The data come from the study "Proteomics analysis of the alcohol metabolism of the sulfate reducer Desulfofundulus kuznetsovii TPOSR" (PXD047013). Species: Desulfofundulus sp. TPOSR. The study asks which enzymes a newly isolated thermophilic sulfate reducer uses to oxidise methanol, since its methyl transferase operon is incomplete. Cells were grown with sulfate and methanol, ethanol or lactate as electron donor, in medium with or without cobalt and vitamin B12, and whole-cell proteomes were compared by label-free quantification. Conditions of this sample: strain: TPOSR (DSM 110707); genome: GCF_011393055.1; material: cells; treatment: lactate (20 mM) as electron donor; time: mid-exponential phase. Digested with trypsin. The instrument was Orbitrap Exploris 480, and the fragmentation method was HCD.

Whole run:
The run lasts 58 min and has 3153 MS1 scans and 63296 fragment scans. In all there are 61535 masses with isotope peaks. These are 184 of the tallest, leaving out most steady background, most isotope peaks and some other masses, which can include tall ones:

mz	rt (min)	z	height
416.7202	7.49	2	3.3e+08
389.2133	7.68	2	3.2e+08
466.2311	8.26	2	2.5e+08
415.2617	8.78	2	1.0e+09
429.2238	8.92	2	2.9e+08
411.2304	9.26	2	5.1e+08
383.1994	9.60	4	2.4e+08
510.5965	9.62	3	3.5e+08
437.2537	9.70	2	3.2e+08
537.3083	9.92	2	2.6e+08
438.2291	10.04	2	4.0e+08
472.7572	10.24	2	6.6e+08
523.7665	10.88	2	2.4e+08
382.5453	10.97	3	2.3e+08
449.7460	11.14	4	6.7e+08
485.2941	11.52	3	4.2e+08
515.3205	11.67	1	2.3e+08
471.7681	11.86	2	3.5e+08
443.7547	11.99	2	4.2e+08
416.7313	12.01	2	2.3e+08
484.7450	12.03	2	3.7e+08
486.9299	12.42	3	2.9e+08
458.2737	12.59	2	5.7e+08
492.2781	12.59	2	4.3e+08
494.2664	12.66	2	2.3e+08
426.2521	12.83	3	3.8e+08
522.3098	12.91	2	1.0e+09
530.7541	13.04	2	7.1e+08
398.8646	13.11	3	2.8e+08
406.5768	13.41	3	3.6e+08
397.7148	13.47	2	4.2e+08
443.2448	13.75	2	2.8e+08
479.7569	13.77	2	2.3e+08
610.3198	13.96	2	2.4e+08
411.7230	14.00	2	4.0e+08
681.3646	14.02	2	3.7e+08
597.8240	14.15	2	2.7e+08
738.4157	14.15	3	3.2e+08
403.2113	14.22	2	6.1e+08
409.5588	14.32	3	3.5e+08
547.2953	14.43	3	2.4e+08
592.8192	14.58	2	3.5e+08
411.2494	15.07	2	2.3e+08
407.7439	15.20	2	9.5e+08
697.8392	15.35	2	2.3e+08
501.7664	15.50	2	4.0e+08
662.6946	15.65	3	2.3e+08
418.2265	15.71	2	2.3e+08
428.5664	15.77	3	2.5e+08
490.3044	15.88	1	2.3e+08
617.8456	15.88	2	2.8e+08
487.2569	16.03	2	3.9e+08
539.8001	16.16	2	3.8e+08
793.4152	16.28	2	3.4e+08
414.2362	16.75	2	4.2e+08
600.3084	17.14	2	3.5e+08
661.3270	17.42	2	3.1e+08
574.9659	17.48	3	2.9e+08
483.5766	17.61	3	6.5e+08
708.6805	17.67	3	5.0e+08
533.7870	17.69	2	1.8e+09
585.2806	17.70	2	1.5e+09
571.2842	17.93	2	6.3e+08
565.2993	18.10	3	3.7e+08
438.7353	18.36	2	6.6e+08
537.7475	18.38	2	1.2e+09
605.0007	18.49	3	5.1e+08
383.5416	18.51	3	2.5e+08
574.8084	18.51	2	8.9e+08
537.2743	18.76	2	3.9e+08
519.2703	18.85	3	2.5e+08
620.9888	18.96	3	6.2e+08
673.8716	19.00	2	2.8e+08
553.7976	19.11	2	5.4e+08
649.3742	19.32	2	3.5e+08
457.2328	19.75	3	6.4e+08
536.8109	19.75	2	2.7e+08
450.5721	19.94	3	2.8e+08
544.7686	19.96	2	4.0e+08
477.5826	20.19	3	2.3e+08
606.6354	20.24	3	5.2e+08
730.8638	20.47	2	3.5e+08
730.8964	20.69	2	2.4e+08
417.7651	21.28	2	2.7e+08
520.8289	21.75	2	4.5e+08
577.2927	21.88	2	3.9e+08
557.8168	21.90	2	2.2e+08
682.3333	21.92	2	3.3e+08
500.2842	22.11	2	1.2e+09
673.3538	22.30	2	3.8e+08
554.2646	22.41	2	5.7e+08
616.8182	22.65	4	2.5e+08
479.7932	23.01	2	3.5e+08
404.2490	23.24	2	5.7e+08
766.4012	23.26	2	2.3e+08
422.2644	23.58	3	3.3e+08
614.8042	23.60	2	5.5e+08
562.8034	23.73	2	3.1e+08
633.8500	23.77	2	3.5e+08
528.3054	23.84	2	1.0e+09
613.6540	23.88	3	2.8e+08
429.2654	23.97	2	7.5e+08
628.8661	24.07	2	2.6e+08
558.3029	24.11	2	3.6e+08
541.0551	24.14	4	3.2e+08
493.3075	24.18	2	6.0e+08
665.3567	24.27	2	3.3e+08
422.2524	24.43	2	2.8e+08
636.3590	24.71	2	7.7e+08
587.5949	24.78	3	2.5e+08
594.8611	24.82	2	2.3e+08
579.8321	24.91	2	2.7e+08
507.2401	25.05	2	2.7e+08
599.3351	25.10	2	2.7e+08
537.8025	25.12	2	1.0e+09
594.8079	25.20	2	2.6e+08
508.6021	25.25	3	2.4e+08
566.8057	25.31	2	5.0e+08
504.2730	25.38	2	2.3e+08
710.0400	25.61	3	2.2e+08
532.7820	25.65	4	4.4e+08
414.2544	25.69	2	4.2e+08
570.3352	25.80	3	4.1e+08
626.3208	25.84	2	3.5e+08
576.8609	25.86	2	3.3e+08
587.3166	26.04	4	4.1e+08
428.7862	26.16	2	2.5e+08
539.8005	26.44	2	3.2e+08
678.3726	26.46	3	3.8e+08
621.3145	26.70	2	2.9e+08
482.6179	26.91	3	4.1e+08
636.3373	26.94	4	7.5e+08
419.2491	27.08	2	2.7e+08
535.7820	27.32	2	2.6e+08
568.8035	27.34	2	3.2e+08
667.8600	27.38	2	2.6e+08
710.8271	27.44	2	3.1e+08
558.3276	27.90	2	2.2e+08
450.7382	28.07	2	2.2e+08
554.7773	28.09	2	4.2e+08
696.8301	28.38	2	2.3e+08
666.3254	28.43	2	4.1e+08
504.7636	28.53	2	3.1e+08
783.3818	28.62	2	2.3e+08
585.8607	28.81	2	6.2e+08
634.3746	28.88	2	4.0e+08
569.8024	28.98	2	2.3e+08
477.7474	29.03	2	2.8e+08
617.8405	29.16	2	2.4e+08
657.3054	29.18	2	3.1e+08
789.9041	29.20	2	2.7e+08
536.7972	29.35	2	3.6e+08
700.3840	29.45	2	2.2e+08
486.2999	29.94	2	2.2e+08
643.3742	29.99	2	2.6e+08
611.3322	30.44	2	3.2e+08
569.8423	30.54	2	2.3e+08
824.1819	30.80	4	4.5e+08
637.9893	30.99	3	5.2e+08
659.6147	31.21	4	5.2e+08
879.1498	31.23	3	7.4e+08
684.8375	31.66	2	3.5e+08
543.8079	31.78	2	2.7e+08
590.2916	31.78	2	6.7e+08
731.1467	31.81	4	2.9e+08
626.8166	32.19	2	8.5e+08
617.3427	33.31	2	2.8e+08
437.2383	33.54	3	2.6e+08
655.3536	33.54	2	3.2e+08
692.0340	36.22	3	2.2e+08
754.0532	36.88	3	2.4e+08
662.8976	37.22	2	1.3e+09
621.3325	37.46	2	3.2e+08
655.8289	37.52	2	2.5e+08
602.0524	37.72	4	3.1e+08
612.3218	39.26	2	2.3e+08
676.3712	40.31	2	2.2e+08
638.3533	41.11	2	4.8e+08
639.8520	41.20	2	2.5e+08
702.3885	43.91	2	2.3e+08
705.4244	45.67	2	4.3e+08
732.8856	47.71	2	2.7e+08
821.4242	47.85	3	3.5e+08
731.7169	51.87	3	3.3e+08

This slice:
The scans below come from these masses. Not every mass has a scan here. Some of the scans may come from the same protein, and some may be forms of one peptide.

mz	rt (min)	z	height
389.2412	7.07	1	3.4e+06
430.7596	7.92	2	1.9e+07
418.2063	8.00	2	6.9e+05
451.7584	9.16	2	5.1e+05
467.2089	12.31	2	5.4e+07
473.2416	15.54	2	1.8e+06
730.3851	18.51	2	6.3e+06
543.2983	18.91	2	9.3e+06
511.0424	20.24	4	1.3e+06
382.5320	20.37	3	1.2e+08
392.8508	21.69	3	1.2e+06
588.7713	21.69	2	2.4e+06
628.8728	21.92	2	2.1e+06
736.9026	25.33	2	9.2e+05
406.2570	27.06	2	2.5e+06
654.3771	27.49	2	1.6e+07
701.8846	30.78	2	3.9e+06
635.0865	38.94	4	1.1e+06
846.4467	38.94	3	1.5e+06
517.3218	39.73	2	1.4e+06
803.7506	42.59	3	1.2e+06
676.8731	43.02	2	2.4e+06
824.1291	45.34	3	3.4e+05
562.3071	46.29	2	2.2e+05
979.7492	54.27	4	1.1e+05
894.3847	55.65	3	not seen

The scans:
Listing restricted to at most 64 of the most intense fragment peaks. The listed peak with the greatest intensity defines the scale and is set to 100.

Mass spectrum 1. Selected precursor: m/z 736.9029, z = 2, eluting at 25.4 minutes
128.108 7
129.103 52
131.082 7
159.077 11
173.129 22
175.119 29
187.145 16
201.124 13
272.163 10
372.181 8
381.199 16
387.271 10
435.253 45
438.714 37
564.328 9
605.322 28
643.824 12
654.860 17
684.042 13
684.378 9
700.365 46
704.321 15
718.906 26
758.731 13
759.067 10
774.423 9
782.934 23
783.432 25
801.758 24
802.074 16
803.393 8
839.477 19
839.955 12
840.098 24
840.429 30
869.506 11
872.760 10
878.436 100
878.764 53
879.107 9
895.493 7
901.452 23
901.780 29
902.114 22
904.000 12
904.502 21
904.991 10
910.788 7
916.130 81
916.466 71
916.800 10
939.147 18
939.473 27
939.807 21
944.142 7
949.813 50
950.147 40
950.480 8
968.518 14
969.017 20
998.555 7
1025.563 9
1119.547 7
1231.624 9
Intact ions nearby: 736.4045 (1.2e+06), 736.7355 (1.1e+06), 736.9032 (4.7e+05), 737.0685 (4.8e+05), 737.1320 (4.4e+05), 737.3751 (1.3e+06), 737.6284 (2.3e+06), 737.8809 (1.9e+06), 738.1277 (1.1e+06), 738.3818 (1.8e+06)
Fragment annotation:
mz,ion
704.321,y8
803.393,y9 +V
916.466,y10 +L
1231.624,y13 +LDS
372.181,y4-H2O
654.860,b14-NH3^2+
Match: KLLDSLVGAS(+27.99)AKGGE
Confidence in the match: 0.35
Runners-up: anything else (0.65)

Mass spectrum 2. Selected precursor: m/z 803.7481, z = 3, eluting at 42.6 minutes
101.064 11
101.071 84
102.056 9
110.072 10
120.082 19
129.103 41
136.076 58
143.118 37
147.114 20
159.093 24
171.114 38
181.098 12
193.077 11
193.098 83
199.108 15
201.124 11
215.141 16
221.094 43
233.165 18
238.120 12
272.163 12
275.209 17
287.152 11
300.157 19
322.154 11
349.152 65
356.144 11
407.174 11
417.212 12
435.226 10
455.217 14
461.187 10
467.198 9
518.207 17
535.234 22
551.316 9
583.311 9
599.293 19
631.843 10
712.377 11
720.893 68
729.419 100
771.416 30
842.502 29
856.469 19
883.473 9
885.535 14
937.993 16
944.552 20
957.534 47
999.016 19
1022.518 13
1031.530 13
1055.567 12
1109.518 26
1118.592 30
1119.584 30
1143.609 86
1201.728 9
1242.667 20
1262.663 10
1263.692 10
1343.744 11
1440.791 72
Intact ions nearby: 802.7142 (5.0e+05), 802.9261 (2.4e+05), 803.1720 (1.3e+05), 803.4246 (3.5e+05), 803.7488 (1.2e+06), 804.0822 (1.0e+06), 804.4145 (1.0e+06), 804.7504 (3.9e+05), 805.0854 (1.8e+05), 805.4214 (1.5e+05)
Fragment annotation:
mz,ion
147.114,y1 +K
275.209,y2 +K
729.419,y6
842.502,y7 +I
957.534,y8 +D
1143.609,y9 +W
1242.667,y10 +V
1343.744,y11 +T
1440.791,y12 +P
720.893,y12^2+
771.416,y13^2+ +T
856.469,y15^2+ +GL
937.993,y16^2+ +Y
221.094,b2 +GY
349.152,b3 +Q
535.234,b4 +W
129.103,y1-H2O
712.377,y12-NH3^2+
1022.518,y17-NH3^2+
518.207,b4-NH3
193.098,a2
143.118,GL-CO internal
171.114,GL internal
181.098,TP-H2O internal
199.108,TP internal
201.124,TV internal
215.141,LT internal
272.163,GLT internal
300.157,TPT internal
356.144,PEE internal
407.174,WYG internal
435.226,YGLT internal
455.217,DIPE internal
583.311,PEEVK internal
101.071,imm. Q
102.056,imm. E
136.076,imm. Y
159.093,imm. W
Match: GYQWYGLTPTVWDIPEEVKK
Confidence in the match: 0.99

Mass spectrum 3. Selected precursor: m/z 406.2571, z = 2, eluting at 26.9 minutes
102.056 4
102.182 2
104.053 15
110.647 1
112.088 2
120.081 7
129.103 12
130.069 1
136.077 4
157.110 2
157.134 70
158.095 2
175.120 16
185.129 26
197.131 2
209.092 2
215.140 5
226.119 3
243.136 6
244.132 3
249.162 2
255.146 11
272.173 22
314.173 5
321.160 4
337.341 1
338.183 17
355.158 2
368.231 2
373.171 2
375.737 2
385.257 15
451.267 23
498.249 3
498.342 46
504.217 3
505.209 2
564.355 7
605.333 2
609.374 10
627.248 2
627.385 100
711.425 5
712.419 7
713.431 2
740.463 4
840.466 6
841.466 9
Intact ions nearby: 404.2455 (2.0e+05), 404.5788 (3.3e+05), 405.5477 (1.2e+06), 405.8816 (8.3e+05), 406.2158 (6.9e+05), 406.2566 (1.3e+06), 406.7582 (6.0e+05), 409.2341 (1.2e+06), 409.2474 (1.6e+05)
Fragment annotation:
mz,ion
175.120,y1 +R
272.173,y2 +P
385.257,y3 +L
498.342,y4 +L
627.385,y5 +E
740.463,y6 +L
185.129,b2 +AL
314.173,b3 +E
157.110,y1-H2O
158.095,y1-NH3
255.146,y2-NH3
368.231,y3-NH3
609.374,y5-H2O
157.134,a2
215.140,LE-CO internal
243.136,LE internal
102.056,imm. E
112.088,imm. R-NH3
Match: ALELLPR
Confidence in the match: 0.99

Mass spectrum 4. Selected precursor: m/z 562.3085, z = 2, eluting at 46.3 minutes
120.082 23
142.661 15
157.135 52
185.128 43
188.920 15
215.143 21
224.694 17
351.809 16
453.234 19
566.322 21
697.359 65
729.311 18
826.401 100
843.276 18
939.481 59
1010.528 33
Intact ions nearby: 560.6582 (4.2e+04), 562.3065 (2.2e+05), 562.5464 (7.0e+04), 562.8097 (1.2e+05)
Fragment annotation:
mz,ion
453.234,y3 +FMR
566.322,y4 +L
697.359,y5 +M
826.401,y6 +E
939.481,y7 +L
1010.528,y8 +A
185.128,b2 +LA
157.135,a2
120.082,imm. F
Match: LALEMLFMR
Confidence in the match: 0.99

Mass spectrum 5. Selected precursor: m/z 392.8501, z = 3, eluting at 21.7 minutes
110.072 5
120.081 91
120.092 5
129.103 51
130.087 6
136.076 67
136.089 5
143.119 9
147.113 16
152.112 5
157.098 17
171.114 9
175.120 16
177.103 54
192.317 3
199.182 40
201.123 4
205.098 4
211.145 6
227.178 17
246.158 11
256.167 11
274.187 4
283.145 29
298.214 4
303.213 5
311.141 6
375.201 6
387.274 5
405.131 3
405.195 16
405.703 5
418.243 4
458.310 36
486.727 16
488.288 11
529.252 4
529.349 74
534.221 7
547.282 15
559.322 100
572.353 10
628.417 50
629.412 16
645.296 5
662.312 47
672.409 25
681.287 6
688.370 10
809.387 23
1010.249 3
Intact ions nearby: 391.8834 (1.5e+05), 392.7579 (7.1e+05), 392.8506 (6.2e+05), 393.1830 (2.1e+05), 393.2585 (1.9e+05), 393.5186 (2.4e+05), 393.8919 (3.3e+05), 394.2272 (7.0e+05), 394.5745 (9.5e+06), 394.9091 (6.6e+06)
Fragment annotation:
mz,ion
147.113,y1 +K
303.213,y2 +R
152.112,y2^2+
418.243,y3 +D
547.282,y4 +E
662.312,y5 +D
809.387,y6 +F
405.195,y6^2+
486.727,y7^2+ +Y
205.098,b2 +GF
129.103,y1-H2O
130.087,y1-NH3
645.296,y5-NH3
177.103,a2
120.081,imm. F
136.076,imm. Y
Match: GFYFDEDRK
Confidence in the match: 0.99

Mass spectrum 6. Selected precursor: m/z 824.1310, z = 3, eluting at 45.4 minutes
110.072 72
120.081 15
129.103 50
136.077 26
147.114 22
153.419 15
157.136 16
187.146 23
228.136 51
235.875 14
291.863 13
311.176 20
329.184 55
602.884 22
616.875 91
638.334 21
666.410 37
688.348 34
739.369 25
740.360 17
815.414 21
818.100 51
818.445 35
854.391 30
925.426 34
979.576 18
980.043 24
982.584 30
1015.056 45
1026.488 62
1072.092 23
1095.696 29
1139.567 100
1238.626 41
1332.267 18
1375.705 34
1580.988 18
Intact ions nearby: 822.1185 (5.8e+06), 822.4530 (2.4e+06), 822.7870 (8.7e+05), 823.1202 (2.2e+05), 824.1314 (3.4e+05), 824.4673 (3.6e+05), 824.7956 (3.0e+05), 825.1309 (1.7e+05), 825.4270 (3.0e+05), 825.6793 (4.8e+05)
Fragment annotation:
mz,ion
147.114,y1 +K
739.369,y7
854.391,y8 +D
925.426,y9 +A
1026.488,y10 +T
1139.567,y11 +L
1238.626,y12 +V
1375.705,y13 +H
688.348,y13^2+
1015.056,y19^2+
228.136,b2 +LN
329.184,b3 +T
982.584,b9
1095.696,b10 +I
616.875,b11^2+ +H
666.410,b12^2+ +V
129.103,y1-H2O
311.176,b3-H2O
818.445,precursor-NH3^3+
110.072,imm. H
120.081,imm. F
Match: LNTLAE(+14.02)K(+14.02)LAIHVLTADTFGTGEK
Confidence in the match: 0.85
Runners-up: anything else (0.15)

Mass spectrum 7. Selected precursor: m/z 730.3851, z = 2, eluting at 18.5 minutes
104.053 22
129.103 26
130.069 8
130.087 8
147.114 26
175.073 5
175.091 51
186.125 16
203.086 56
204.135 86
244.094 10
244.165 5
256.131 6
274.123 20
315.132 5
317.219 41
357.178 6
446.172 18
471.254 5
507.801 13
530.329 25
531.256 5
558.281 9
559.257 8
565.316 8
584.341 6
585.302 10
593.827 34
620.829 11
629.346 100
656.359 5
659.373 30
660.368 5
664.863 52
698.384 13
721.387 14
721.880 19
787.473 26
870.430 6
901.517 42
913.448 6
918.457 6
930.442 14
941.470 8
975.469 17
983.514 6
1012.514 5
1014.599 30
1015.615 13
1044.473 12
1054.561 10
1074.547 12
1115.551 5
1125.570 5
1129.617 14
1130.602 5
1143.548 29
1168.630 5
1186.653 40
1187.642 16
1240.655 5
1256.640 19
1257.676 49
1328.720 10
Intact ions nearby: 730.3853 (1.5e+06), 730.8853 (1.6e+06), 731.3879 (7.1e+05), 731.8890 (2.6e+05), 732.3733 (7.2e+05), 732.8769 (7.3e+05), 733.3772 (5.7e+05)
Fragment annotation:
mz,ion
147.114,y1 +K
204.135,y2 +G
317.219,y3 +L
530.329,y6 +GGV
659.373,y7 +E
787.473,y8 +K
901.517,y9 +N
1014.599,y10 +L
507.801,y10^2+
1129.617,y11 +D
565.316,y11^2+
1186.653,y12 +G
593.827,y12^2+
1257.676,y13 +A
629.346,y13^2+
1328.720,y14 +A
664.863,y14^2+
203.086,b2 +MA
274.123,b3 +A
446.172,b5 +GD
559.257,b6 +L
930.442,b9 +NKE
1044.473,b11 +GG
1143.548,b12 +V
1256.640,b13 +L
129.103,y1-H2O
130.087,y1-NH3
186.125,y2-H2O
1168.630,y12-H2O
1240.655,y13-NH3
620.829,y13-NH3^2+
656.359,y14-NH3^2+
175.091,a2
1115.551,a12
721.387,precursor-H2O^2+
721.880,precursor-NH3^2+
244.094,AGD internal
315.132,AAGD internal
357.178,AGDL internal
471.254,DLNK internal
104.053,imm. M
Match: MAAGDLNKEGGVLGK
Confidence in the match: 0.75
Runners-up: anything else (0.25)

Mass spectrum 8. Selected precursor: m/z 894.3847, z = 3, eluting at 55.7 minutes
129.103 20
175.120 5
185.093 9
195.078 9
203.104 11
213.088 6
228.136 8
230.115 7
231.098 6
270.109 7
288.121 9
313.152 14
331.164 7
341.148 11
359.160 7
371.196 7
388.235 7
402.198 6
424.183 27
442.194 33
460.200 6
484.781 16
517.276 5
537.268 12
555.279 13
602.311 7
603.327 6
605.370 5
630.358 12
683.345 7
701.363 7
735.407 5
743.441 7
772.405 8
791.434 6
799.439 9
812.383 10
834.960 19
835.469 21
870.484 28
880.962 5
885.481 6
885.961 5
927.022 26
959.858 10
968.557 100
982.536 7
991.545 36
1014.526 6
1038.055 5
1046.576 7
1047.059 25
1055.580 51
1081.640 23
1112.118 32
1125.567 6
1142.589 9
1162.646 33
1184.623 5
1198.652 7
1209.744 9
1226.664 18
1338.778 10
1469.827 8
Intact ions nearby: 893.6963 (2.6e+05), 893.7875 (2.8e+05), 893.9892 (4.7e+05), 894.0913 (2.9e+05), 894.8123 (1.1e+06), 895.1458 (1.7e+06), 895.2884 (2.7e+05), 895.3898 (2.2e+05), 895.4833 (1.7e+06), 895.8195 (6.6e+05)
Fragment annotation: -
Match: unassigned

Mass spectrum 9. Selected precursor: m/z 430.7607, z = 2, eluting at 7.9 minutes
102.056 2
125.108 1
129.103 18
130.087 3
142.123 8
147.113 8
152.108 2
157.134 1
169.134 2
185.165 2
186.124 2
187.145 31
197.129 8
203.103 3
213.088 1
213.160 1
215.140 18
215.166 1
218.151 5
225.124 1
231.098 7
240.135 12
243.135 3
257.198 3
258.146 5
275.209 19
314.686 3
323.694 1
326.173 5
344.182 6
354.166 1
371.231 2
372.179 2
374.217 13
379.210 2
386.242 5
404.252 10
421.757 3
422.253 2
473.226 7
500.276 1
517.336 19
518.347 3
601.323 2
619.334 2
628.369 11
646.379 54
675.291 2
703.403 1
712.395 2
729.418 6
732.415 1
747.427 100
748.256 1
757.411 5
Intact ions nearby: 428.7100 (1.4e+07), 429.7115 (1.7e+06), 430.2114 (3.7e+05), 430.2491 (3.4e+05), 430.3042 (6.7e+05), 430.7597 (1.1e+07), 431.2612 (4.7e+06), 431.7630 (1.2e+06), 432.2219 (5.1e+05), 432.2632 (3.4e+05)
Fragment annotation:
mz,ion
147.113,y1 +K
275.209,y2 +K
404.252,y3 +E
517.336,y4 +L
646.379,y5 +E
323.694,y5^2+
747.427,y6 +T
374.217,y6^2+
215.140,b2 +LT
344.182,b3 +E
129.103,y1-H2O
130.087,y1-NH3
257.198,y2-H2O
386.242,y3-H2O
628.369,y5-H2O
314.686,y5-H2O^2+
729.418,y6-H2O
197.129,b2-H2O
326.173,b3-H2O
187.145,a2
421.757,precursor-H2O^2+
203.103,TE-CO internal
213.088,TE-H2O internal
225.124,EL-H2O internal
231.098,TE internal
240.135,EK-H2O internal
243.135,EL internal
258.146,EK internal
354.166,ELE-H2O internal
371.231,LEK internal
372.179,ELE internal
473.226,TELE internal
500.276,ELEK internal
102.056,imm. E
Match: LTELEKK
Confidence in the match: 0.99

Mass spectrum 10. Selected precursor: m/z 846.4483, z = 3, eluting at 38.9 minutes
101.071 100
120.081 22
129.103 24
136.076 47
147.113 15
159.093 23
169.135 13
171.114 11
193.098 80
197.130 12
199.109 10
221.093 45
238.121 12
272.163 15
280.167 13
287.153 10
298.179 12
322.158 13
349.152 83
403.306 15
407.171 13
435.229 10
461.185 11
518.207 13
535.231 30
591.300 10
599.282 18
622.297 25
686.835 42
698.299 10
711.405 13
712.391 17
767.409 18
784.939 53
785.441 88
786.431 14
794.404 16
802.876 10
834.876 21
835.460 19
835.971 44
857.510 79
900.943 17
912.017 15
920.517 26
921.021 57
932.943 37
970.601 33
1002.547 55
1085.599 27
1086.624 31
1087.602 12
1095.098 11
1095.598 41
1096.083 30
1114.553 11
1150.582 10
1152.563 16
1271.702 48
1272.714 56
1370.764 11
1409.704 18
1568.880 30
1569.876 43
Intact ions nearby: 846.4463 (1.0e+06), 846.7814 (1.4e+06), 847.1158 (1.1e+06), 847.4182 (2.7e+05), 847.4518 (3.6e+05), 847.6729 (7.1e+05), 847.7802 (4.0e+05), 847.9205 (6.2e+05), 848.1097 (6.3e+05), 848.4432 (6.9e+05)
Against scan 2, this peptide measures about 128.10 Da heavier. Shared peaks include scan 2's b2, b3, b4 and y1. Moved by the same mass: scan 2's y2 to 403.306 (y3 here), y6 to 857.510 (y7 here), y7 to 970.601 (y8 here), y9 to 1271.702 (y10 here), y10 to 1370.764 (y11 here).
Fragment annotation:
mz,ion
147.113,y1 +K
403.306,y3 +KK
857.510,y7
970.601,y8 +I
1271.702,y10 +WD
1370.764,y11 +V
1568.880,y13 +PT
784.939,y13^2+
835.460,y14^2+ +T
920.517,y16^2+ +GL
1095.098,y18^2+ +WY
221.093,b2 +GY
349.152,b3 +Q
535.231,b4 +W
698.299,b5 +Y
129.103,y1-H2O
912.017,y16-NH3^2+
1150.582,y19-NH3^2+
518.207,b4-NH3
193.098,a2
171.114,GL internal
199.109,TP internal
272.163,GLT internal
280.167,PTV-H2O internal
298.179,PTV internal
407.171,WYG internal
435.229,YGLT internal
599.282,PTVWD internal
711.405,PEEVKK internal
101.071,imm. Q
136.076,imm. Y
159.093,imm. W
785.441,y13^2+ isotope
1272.714,y10 isotope
1569.876,y13 isotope
Match: GYQWYGLTPTVWDIPEEVKKK
Confidence in the match: 0.99

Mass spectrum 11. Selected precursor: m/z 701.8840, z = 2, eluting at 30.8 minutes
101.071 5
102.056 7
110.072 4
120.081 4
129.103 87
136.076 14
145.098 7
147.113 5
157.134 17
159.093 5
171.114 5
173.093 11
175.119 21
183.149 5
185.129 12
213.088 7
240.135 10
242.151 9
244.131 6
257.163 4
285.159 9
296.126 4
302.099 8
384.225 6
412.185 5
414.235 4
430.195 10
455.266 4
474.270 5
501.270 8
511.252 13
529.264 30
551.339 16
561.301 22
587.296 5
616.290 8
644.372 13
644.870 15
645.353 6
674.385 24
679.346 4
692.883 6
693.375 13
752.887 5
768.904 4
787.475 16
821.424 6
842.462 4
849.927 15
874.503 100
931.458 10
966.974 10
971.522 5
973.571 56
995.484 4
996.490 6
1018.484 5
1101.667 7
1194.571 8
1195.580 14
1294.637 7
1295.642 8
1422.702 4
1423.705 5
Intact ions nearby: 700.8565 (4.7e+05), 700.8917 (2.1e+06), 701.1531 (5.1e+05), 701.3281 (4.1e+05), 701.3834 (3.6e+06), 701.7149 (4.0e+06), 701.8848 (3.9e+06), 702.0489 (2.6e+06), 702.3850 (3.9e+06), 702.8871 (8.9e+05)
Fragment annotation:
mz,ion
175.119,y1 +R
474.270,y4 +ALD
561.301,y5 +S
674.385,y6 +L
787.475,y7 +L
874.503,y8 +S
973.571,y9 +V
1101.667,y10 +K
551.339,y10^2+
644.372,y12^2+ +GE
302.099,b3 +DGE
430.195,b4 +K
529.264,b5 +V
616.290,b6 +S
842.462,b8 +LL
412.185,b4-H2O
511.252,b5-H2O
501.270,a5
692.883,precursor-H2O^2+
693.375,precursor-NH3^2+
157.134,AL-CO internal
185.129,AL internal
414.235,GEKV internal
102.056,imm. E
644.870,y12^2+ isotope
Match: DGEKVSLLSALDR
Confidence in the match: 0.99

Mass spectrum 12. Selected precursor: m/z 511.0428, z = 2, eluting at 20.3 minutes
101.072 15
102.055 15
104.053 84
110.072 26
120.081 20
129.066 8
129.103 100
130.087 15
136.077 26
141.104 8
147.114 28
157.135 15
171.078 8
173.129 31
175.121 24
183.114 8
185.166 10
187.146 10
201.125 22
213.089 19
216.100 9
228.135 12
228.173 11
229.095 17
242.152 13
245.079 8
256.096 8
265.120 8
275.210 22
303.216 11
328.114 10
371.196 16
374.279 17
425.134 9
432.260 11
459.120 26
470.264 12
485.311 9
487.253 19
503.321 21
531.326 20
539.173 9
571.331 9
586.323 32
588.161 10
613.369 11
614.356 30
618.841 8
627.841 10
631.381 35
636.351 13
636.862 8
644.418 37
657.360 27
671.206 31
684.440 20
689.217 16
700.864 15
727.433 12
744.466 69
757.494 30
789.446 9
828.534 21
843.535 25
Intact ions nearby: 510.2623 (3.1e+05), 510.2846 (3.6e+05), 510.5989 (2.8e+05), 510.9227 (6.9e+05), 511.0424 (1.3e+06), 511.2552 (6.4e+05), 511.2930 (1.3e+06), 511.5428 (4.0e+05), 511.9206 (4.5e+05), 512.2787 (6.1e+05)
Fragment annotation: -
Match: no confident match

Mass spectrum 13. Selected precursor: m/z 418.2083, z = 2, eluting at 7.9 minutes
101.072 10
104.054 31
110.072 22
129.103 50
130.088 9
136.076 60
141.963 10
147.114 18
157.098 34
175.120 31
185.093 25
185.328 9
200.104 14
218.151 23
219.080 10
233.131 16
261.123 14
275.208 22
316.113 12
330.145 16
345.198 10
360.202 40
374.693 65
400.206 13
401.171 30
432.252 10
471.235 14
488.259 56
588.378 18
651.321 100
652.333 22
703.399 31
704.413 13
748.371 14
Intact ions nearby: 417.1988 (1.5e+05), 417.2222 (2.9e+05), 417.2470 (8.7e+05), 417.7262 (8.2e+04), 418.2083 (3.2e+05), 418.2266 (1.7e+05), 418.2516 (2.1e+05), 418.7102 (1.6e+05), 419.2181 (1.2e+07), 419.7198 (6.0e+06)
Fragment annotation:
mz,ion
175.120,y1 +R
360.202,y3 +GQ
488.259,y4 +Q
651.321,y5 +Y
374.693,y6^2+ +P
185.093,b2 +SP
471.235,y4-NH3
330.145,b3-H2O
157.098,a2
233.131,PY-CO internal
261.123,PY internal
101.072,imm. Q
136.076,imm. Y
Match: SPYQGQR
Confidence in the match: 0.99

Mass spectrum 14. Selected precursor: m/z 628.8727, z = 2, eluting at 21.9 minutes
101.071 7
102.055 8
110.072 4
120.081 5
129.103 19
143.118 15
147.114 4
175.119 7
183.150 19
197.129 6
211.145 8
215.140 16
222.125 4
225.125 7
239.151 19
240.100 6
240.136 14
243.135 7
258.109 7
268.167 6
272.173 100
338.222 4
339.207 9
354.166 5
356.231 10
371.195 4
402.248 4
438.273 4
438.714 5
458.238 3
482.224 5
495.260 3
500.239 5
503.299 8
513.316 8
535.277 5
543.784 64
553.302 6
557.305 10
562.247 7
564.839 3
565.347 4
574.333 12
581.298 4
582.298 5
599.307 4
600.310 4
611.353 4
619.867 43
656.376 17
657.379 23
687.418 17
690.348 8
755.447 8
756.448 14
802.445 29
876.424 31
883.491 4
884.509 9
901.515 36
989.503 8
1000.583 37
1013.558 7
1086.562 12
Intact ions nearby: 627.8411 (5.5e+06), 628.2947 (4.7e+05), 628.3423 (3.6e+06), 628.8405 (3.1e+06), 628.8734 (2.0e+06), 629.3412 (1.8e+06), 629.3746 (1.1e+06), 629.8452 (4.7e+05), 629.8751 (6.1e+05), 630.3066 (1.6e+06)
Fragment annotation:
mz,ion
175.119,y1 +R
402.248,y4 +GLG
503.299,y5 +T
574.333,y6 +A
687.418,y7 +L
802.445,y8 +D
901.515,y9 +V
1000.583,y10 +V
564.839,y11^2+ +K
356.231,b3 +QKV
557.305,y6-NH3
239.151,b2-H2O
240.136,b2-NH3
338.222,b3-H2O
339.207,b3-NH3
438.273,b4-NH3
553.302,b5-NH3
101.071,a1
619.867,precursor-H2O^2+
Match: QKVVDLATGLGR
Confidence in the match: 0.99

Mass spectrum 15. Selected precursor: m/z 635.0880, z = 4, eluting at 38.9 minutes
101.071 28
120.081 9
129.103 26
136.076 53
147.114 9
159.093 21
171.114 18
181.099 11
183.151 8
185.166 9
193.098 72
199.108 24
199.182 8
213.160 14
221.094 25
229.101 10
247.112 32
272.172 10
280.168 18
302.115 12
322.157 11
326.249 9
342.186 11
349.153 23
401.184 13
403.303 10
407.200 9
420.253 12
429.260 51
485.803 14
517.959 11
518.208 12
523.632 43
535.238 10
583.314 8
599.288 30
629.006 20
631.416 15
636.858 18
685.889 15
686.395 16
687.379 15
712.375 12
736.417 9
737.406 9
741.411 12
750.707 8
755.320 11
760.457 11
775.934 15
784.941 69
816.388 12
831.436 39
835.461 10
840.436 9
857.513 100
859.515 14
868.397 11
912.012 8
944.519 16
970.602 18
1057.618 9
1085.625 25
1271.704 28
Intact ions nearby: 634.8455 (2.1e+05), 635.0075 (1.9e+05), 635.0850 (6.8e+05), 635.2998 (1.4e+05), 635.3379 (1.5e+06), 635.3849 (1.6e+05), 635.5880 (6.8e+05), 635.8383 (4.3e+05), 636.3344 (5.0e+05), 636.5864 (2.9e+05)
Same neutral mass as scan 10, at another charge and at about the same time. Shared peaks include scan 10's b4, y1, y3, y7, y8, y10, y13^2+ and y14^2+.
Fragment annotation:
mz,ion
147.114,y1 +K
403.303,y3 +KK
631.416,y5 +EV
760.457,y6 +E
857.513,y7 +P
429.260,y7^2+
970.602,y8 +I
485.803,y8^2+
1085.625,y9 +D
1271.704,y10 +W
685.889,y11^2+ +V
736.417,y12^2+ +T
784.941,y13^2+ +P
523.632,y13^3+
835.461,y14^2+ +T
221.094,b2 +GY
349.153,b3 +Q
535.238,b4 +W
755.320,b6 +YG
868.397,b7 +L
129.103,y1-H2O
420.253,y7-H2O^2+
775.934,y13-H2O^2+
912.012,y16-NH3^2+
518.208,b4-NH3
193.098,a2
171.114,GL internal
181.099,TP-H2O internal
199.108,TP internal
302.115,WD internal
401.184,VWD internal
583.314,PEEVK internal
599.288,PTVWD internal
101.071,imm. Q
136.076,imm. Y
159.093,imm. W
686.395,y11^2+ isotope
Match: GYQWYGLTPTVWDIPEEVKKK
Confidence in the match: 0.99

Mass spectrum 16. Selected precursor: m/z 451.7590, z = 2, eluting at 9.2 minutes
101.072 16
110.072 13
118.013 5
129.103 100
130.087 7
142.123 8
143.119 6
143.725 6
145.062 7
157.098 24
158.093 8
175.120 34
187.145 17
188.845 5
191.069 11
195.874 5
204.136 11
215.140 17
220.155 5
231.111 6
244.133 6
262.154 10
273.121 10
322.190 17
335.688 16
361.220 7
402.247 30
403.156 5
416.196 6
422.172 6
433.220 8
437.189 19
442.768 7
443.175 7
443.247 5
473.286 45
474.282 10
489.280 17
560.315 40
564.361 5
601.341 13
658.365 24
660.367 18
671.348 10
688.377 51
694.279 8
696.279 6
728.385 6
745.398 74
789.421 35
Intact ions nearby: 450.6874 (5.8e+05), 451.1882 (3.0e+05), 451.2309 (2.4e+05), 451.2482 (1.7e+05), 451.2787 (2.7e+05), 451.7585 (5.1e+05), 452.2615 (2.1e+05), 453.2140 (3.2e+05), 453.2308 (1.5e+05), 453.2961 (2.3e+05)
Fragment annotation:
mz,ion
175.120,y1 +R
262.154,y2 +S
361.220,y3 +V
489.280,y4 +Q
560.315,y5 +A
688.377,y6 +Q
789.421,y7 +T
215.140,b2 +LT
158.093,y1-NH3
671.348,y6-NH3
335.688,y6-H2O^2+
187.145,a2
443.247,precursor-NH3^2+
101.072,imm. Q
Match: LTQAQVSR
Confidence in the match: 0.99

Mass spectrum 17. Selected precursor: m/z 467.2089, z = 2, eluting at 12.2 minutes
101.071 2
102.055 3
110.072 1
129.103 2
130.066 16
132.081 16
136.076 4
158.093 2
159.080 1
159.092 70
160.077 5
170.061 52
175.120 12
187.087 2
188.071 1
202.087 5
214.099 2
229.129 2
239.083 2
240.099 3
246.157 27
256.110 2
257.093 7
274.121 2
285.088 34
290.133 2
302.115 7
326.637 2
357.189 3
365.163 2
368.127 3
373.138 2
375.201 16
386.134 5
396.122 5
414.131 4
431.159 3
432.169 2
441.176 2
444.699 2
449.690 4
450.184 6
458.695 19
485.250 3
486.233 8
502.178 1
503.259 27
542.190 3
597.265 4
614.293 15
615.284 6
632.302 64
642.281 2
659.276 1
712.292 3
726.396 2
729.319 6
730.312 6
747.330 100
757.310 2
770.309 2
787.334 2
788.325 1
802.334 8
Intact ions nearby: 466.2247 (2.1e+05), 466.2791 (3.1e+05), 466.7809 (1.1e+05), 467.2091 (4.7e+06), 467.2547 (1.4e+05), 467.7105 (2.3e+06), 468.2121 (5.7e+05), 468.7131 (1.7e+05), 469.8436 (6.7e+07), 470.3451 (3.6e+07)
Fragment annotation:
mz,ion
503.259,y5
632.302,y6 +E
747.330,y7 +D
302.115,b2 +WD
431.159,b3 +E
485.250,y5-H2O
486.233,y5-NH3
614.293,y6-H2O
729.319,y7-H2O
365.163,y7-H2O^2+
274.121,a2
458.695,precursor-NH3^2+
102.055,imm. E
159.092,imm. W
Match: WDEAAGRE
Confidence in the match: 0.60
Runners-up: anything else (0.40)

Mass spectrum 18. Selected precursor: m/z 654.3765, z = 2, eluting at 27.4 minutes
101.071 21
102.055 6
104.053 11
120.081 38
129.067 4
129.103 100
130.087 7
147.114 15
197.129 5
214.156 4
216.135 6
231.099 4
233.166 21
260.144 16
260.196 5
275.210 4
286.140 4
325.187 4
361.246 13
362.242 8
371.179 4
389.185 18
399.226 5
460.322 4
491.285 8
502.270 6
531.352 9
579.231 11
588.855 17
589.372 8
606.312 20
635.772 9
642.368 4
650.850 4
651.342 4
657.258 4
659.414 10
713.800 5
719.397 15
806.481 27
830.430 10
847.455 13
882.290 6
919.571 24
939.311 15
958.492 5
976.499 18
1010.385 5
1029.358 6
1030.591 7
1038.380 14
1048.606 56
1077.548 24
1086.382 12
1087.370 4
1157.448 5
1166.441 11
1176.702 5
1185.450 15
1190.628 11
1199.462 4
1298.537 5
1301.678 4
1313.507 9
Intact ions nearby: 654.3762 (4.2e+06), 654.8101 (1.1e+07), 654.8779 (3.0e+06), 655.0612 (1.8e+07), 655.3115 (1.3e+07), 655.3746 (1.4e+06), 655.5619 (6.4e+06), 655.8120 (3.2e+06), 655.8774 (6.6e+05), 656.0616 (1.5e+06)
Fragment annotation:
mz,ion
147.114,y1 +K
260.196,y2 +I
361.246,y3 +T
531.352,y5 +AV
659.414,y6 +Q
806.481,y7 +F
919.571,y8 +L
1048.606,y9 +E
1176.702,y10 +K
588.855,y10^2+
260.144,b2 +MK
389.185,b3 +E
502.270,b4 +L
129.103,y1-H2O
130.087,y1-NH3
1030.591,y9-H2O
371.179,b3-H2O
830.430,b7-H2O
101.071,imm. Q
102.055,imm. E
104.053,imm. M
120.081,imm. F
Match: MKELFQAVTIK
Confidence in the match: 0.99

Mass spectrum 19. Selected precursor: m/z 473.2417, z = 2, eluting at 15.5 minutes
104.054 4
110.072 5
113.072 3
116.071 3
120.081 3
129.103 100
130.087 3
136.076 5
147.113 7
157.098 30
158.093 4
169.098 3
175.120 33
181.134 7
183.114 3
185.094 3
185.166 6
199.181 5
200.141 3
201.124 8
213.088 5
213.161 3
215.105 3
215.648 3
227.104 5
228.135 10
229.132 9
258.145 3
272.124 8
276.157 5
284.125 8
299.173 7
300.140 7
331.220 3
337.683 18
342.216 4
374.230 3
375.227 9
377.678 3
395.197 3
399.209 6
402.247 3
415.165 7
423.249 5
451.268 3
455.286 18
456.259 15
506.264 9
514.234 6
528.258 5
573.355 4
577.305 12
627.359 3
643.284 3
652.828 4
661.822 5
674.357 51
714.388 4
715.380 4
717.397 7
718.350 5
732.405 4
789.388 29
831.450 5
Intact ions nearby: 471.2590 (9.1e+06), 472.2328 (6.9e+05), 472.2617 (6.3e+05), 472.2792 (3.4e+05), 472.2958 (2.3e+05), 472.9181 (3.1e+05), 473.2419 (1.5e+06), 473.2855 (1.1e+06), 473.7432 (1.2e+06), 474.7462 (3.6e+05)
Fragment annotation:
mz,ion
147.113,y1 +K
276.157,y2 +E
375.227,y3 +V
506.264,y4 +M
577.305,y5 +A
674.357,y6 +P
337.683,y6^2+
789.388,y7 +D
395.197,y7^2+
157.098,b2 +GV
272.124,b3 +D
130.087,y1-NH3
258.145,y2-H2O
129.103,a2
169.098,PA internal
185.094,DP-CO internal
213.088,DP internal
215.105,VD internal
284.125,DPA internal
300.140,PAM internal
399.209,PAMV internal
415.165,DPAM internal
104.054,imm. M
Match: GVDPAMVEK
Confidence in the match: 0.99

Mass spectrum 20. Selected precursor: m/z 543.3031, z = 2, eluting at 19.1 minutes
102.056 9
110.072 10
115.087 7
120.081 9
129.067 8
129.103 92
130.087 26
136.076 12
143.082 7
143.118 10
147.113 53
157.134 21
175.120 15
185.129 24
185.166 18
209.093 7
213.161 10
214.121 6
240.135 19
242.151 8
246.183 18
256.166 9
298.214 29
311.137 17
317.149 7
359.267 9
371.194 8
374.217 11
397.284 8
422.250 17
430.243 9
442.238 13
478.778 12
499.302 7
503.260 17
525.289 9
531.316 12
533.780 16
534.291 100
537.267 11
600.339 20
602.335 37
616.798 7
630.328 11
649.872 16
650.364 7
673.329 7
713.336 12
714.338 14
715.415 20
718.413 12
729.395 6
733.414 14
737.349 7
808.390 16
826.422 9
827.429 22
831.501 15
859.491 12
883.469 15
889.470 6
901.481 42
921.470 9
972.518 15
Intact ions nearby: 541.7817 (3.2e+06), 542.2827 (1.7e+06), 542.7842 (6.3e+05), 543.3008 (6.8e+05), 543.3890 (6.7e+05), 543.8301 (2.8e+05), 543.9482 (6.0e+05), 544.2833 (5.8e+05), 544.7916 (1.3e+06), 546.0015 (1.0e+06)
Fragment annotation:
mz,ion
175.120,y1 +R
374.217,y4 +AGA
503.260,y5 +E
602.335,y6 +V
715.415,y7 +L
901.481,y9 +GE
972.518,y10 +A
185.129,b2 +LA
242.151,b3 +G
371.194,b4 +E
827.429,y8-NH3
883.469,y9-H2O
442.238,y9-H2O^2+
157.134,a2
102.056,imm. E
Match: LAGELVEAGAR
Confidence in the match: 0.99

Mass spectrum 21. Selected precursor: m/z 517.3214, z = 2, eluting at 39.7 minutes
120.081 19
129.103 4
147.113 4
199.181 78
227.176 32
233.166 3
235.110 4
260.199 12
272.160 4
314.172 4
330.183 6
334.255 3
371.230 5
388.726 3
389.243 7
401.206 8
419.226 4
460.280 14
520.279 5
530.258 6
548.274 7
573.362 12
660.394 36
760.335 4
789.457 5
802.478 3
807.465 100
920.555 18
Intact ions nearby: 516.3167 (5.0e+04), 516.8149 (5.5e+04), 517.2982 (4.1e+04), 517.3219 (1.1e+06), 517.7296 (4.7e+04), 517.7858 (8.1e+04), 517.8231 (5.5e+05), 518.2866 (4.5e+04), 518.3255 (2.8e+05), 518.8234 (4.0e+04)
Fragment annotation:
mz,ion
147.113,y1 +K
260.199,y2 +L
389.243,y3 +E
460.280,y4 +A
573.362,y5 +I
660.394,y6 +S
807.465,y7 +F
920.555,y8 +L
227.176,b2 +LL
129.103,y1-H2O
371.230,y3-H2O
789.457,y7-H2O
199.181,a2
235.110,FS internal
272.160,SIA internal
314.172,IAE internal
401.206,SIAE internal
120.081,imm. F
Match: LLFSIAELK
Confidence in the match: 0.99

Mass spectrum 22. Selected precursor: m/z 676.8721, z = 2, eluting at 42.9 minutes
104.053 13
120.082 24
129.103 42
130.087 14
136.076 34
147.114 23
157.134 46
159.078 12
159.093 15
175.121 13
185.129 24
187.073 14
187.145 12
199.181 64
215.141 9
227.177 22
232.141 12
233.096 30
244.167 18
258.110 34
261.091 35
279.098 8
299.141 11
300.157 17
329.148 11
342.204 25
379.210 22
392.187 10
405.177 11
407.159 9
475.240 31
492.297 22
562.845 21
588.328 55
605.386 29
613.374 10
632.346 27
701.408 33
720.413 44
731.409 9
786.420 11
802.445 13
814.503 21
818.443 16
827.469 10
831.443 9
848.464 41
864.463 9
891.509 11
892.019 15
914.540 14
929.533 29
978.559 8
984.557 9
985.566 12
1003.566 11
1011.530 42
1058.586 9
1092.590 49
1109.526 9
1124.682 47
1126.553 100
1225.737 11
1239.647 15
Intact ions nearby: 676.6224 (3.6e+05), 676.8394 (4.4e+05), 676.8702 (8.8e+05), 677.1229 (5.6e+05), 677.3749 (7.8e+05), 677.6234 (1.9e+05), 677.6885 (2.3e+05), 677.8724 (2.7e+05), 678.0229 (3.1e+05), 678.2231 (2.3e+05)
Fragment annotation:
mz,ion
175.121,y1 +R
232.141,y2 +G
379.210,y3 +F
492.297,y4 +I
605.386,y5 +I
720.413,y6 +D
848.464,y7 +Q
1011.530,y8 +Y
1126.553,y9 +D
1239.647,y10 +L
227.177,b2 +LL
342.204,b3 +D
831.443,y7-NH3
1109.526,y9-NH3
199.181,a2
392.187,LDY internal
407.159,DYQ internal
120.082,imm. F
136.076,imm. Y
Match: LLDYQDIIFGR
Confidence in the match: 0.90

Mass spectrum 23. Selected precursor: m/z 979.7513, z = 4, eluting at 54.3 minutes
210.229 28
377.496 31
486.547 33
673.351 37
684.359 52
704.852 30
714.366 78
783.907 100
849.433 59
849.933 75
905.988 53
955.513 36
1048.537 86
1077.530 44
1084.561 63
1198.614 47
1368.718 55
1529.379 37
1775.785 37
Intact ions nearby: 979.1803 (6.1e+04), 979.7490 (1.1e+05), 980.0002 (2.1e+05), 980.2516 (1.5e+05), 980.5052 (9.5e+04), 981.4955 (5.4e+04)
Fragment annotation:
mz,ion
714.366,y6
684.359,y12^2+
783.907,y15^2+ +GAA
849.433,y16^2+ +M
905.988,y17^2+ +L
955.513,y18^2+ +V
1048.537,y20^2+ +GE
1077.530,b11
704.852,b14^2+ +PAY
849.933,y16^2+ isotope
Match: AKDTFGASEGLPAYLEVAGEVLMGAAPEGELKPGQAWR
Confidence in the match: 0.60
Runners-up: anything else (0.40)

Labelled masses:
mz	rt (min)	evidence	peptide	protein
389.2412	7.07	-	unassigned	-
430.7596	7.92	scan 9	LTELEKK	Citryl-CoA synthetase large subunit (A0A1M6BKV7)
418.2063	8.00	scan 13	SPYQGQR	DNA polymerase III subunit delta' (A0A1M6HUX1)
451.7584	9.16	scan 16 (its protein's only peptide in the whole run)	LTQAQVSR	Helix-turn-helix domain-containing protein (A0A6N7ITA2) (rests on one peptide)
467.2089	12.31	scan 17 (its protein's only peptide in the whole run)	WDEAAGRE (uncertain)	Helicase (A0A6N7IMJ8), if the peptide is right (rests on one peptide)
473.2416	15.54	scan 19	GVDPAMVEK	Prephenate dehydratase (A0A1M6BC41)
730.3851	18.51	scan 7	MAAGDLNKEGGVLGK (uncertain)	-
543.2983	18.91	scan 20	LAGELVEAGAR	SWIM-type domain-containing protein (A0A6N7IP61)
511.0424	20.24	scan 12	unassigned	-
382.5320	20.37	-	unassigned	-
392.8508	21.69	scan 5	GFYFDEDRK	4Fe-4S dicluster domain-containing protein (A0A6N7ISX6)
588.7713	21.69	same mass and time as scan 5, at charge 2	GFYFDEDRK	4Fe-4S dicluster domain-containing protein (A0A6N7ISX6)
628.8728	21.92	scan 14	QKVVDLATGLGR	DNA polymerase III subunit delta' (A0A1M6HUX1)
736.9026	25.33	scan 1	KLLDSLVGAS(+27.99)AKGGE (only a guess)	4Fe-4S dicluster domain-containing protein (A0A6N7ISX6), if the peptide is right
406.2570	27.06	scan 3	ALELLPR	SWIM-type domain-containing protein (A0A6N7IP61)
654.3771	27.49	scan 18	MKELFQAVTIK	Molybdopterin molybdenumtransferase (A0A1M6E9V3)
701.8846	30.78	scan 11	DGEKVSLLSALDR	Molybdopterin molybdenumtransferase (A0A1M6E9V3) (or a close relative)
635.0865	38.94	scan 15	GYQWYGLTPTVWDIPEEVKKK	a variant or close relative of 4Fe-4S dicluster domain-containing protein (A0A6N7ISX6)
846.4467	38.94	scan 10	GYQWYGLTPTVWDIPEEVKKK	a variant or close relative of 4Fe-4S dicluster domain-containing protein (A0A6N7ISX6)
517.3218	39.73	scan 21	LLFSIAELK	siroheme decarboxylase (A0A1M6L7M8)
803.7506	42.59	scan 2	GYQWYGLTPTVWDIPEEVKK	a variant or close relative of 4Fe-4S dicluster domain-containing protein (A0A6N7ISX6)
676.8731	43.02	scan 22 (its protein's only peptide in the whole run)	LLDYQDIIFGR	Stage 0 sporulation protein A homolog (A0A6N7IVF5) (rests on one peptide)
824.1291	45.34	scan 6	LNTLAE(+14.02)K(+14.02)LAIHVLTADTFGTGEK	ATPase, P-type (Transporting), HAD superfamily, subfamily IC (A0A1M6DFN2)
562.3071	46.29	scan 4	LALEMLFMR	DNA polymerase III subunit delta' (A0A1M6HUX1)
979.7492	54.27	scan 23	AKDTFGASEGLPAYLEVAGEVLMGAAPEGELKPGQAWR (uncertain)	a variant or close relative of Molybdopterin molybdenumtransferase (A0A1M6E9V3), if the peptide is right
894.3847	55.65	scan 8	unassigned	-

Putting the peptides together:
- Scans 2, 5, 10 and 15: 3 peptides of 4Fe-4S dicluster domain-containing protein (GFC01_10160, A0A6N7ISX6, Desulfofundulus thermobenzoicus) or of its close relatives. Scan 1 may belong here too.
- Scans 3 and 20: 2 peptides of SWIM-type domain-containing protein (GFC01_03715, A0A6N7IP61, Desulfofundulus thermobenzoicus). These scans cover residues 373-383 and 483-489 of its 584 residues.
- Scans 4, 13 and 14: 3 peptides of DNA polymerase III subunit delta' (SAMN02745219_02107, A0A1M6HUX1, Desulfofundulus thermosubterraneus). These scans cover residues 103-109, 216-227 and 316-324 of its 329 residues.
- Scans 11 and 18: 2 peptides of Molybdopterin molybdenumtransferase (SAMN02745219_01156, A0A1M6E9V3, Desulfofundulus thermosubterraneus). These scans cover residues 1-11 and 26-38 of its 410 residues. 1 of the peptides could also come from a close relative. Scan 23 may belong here too.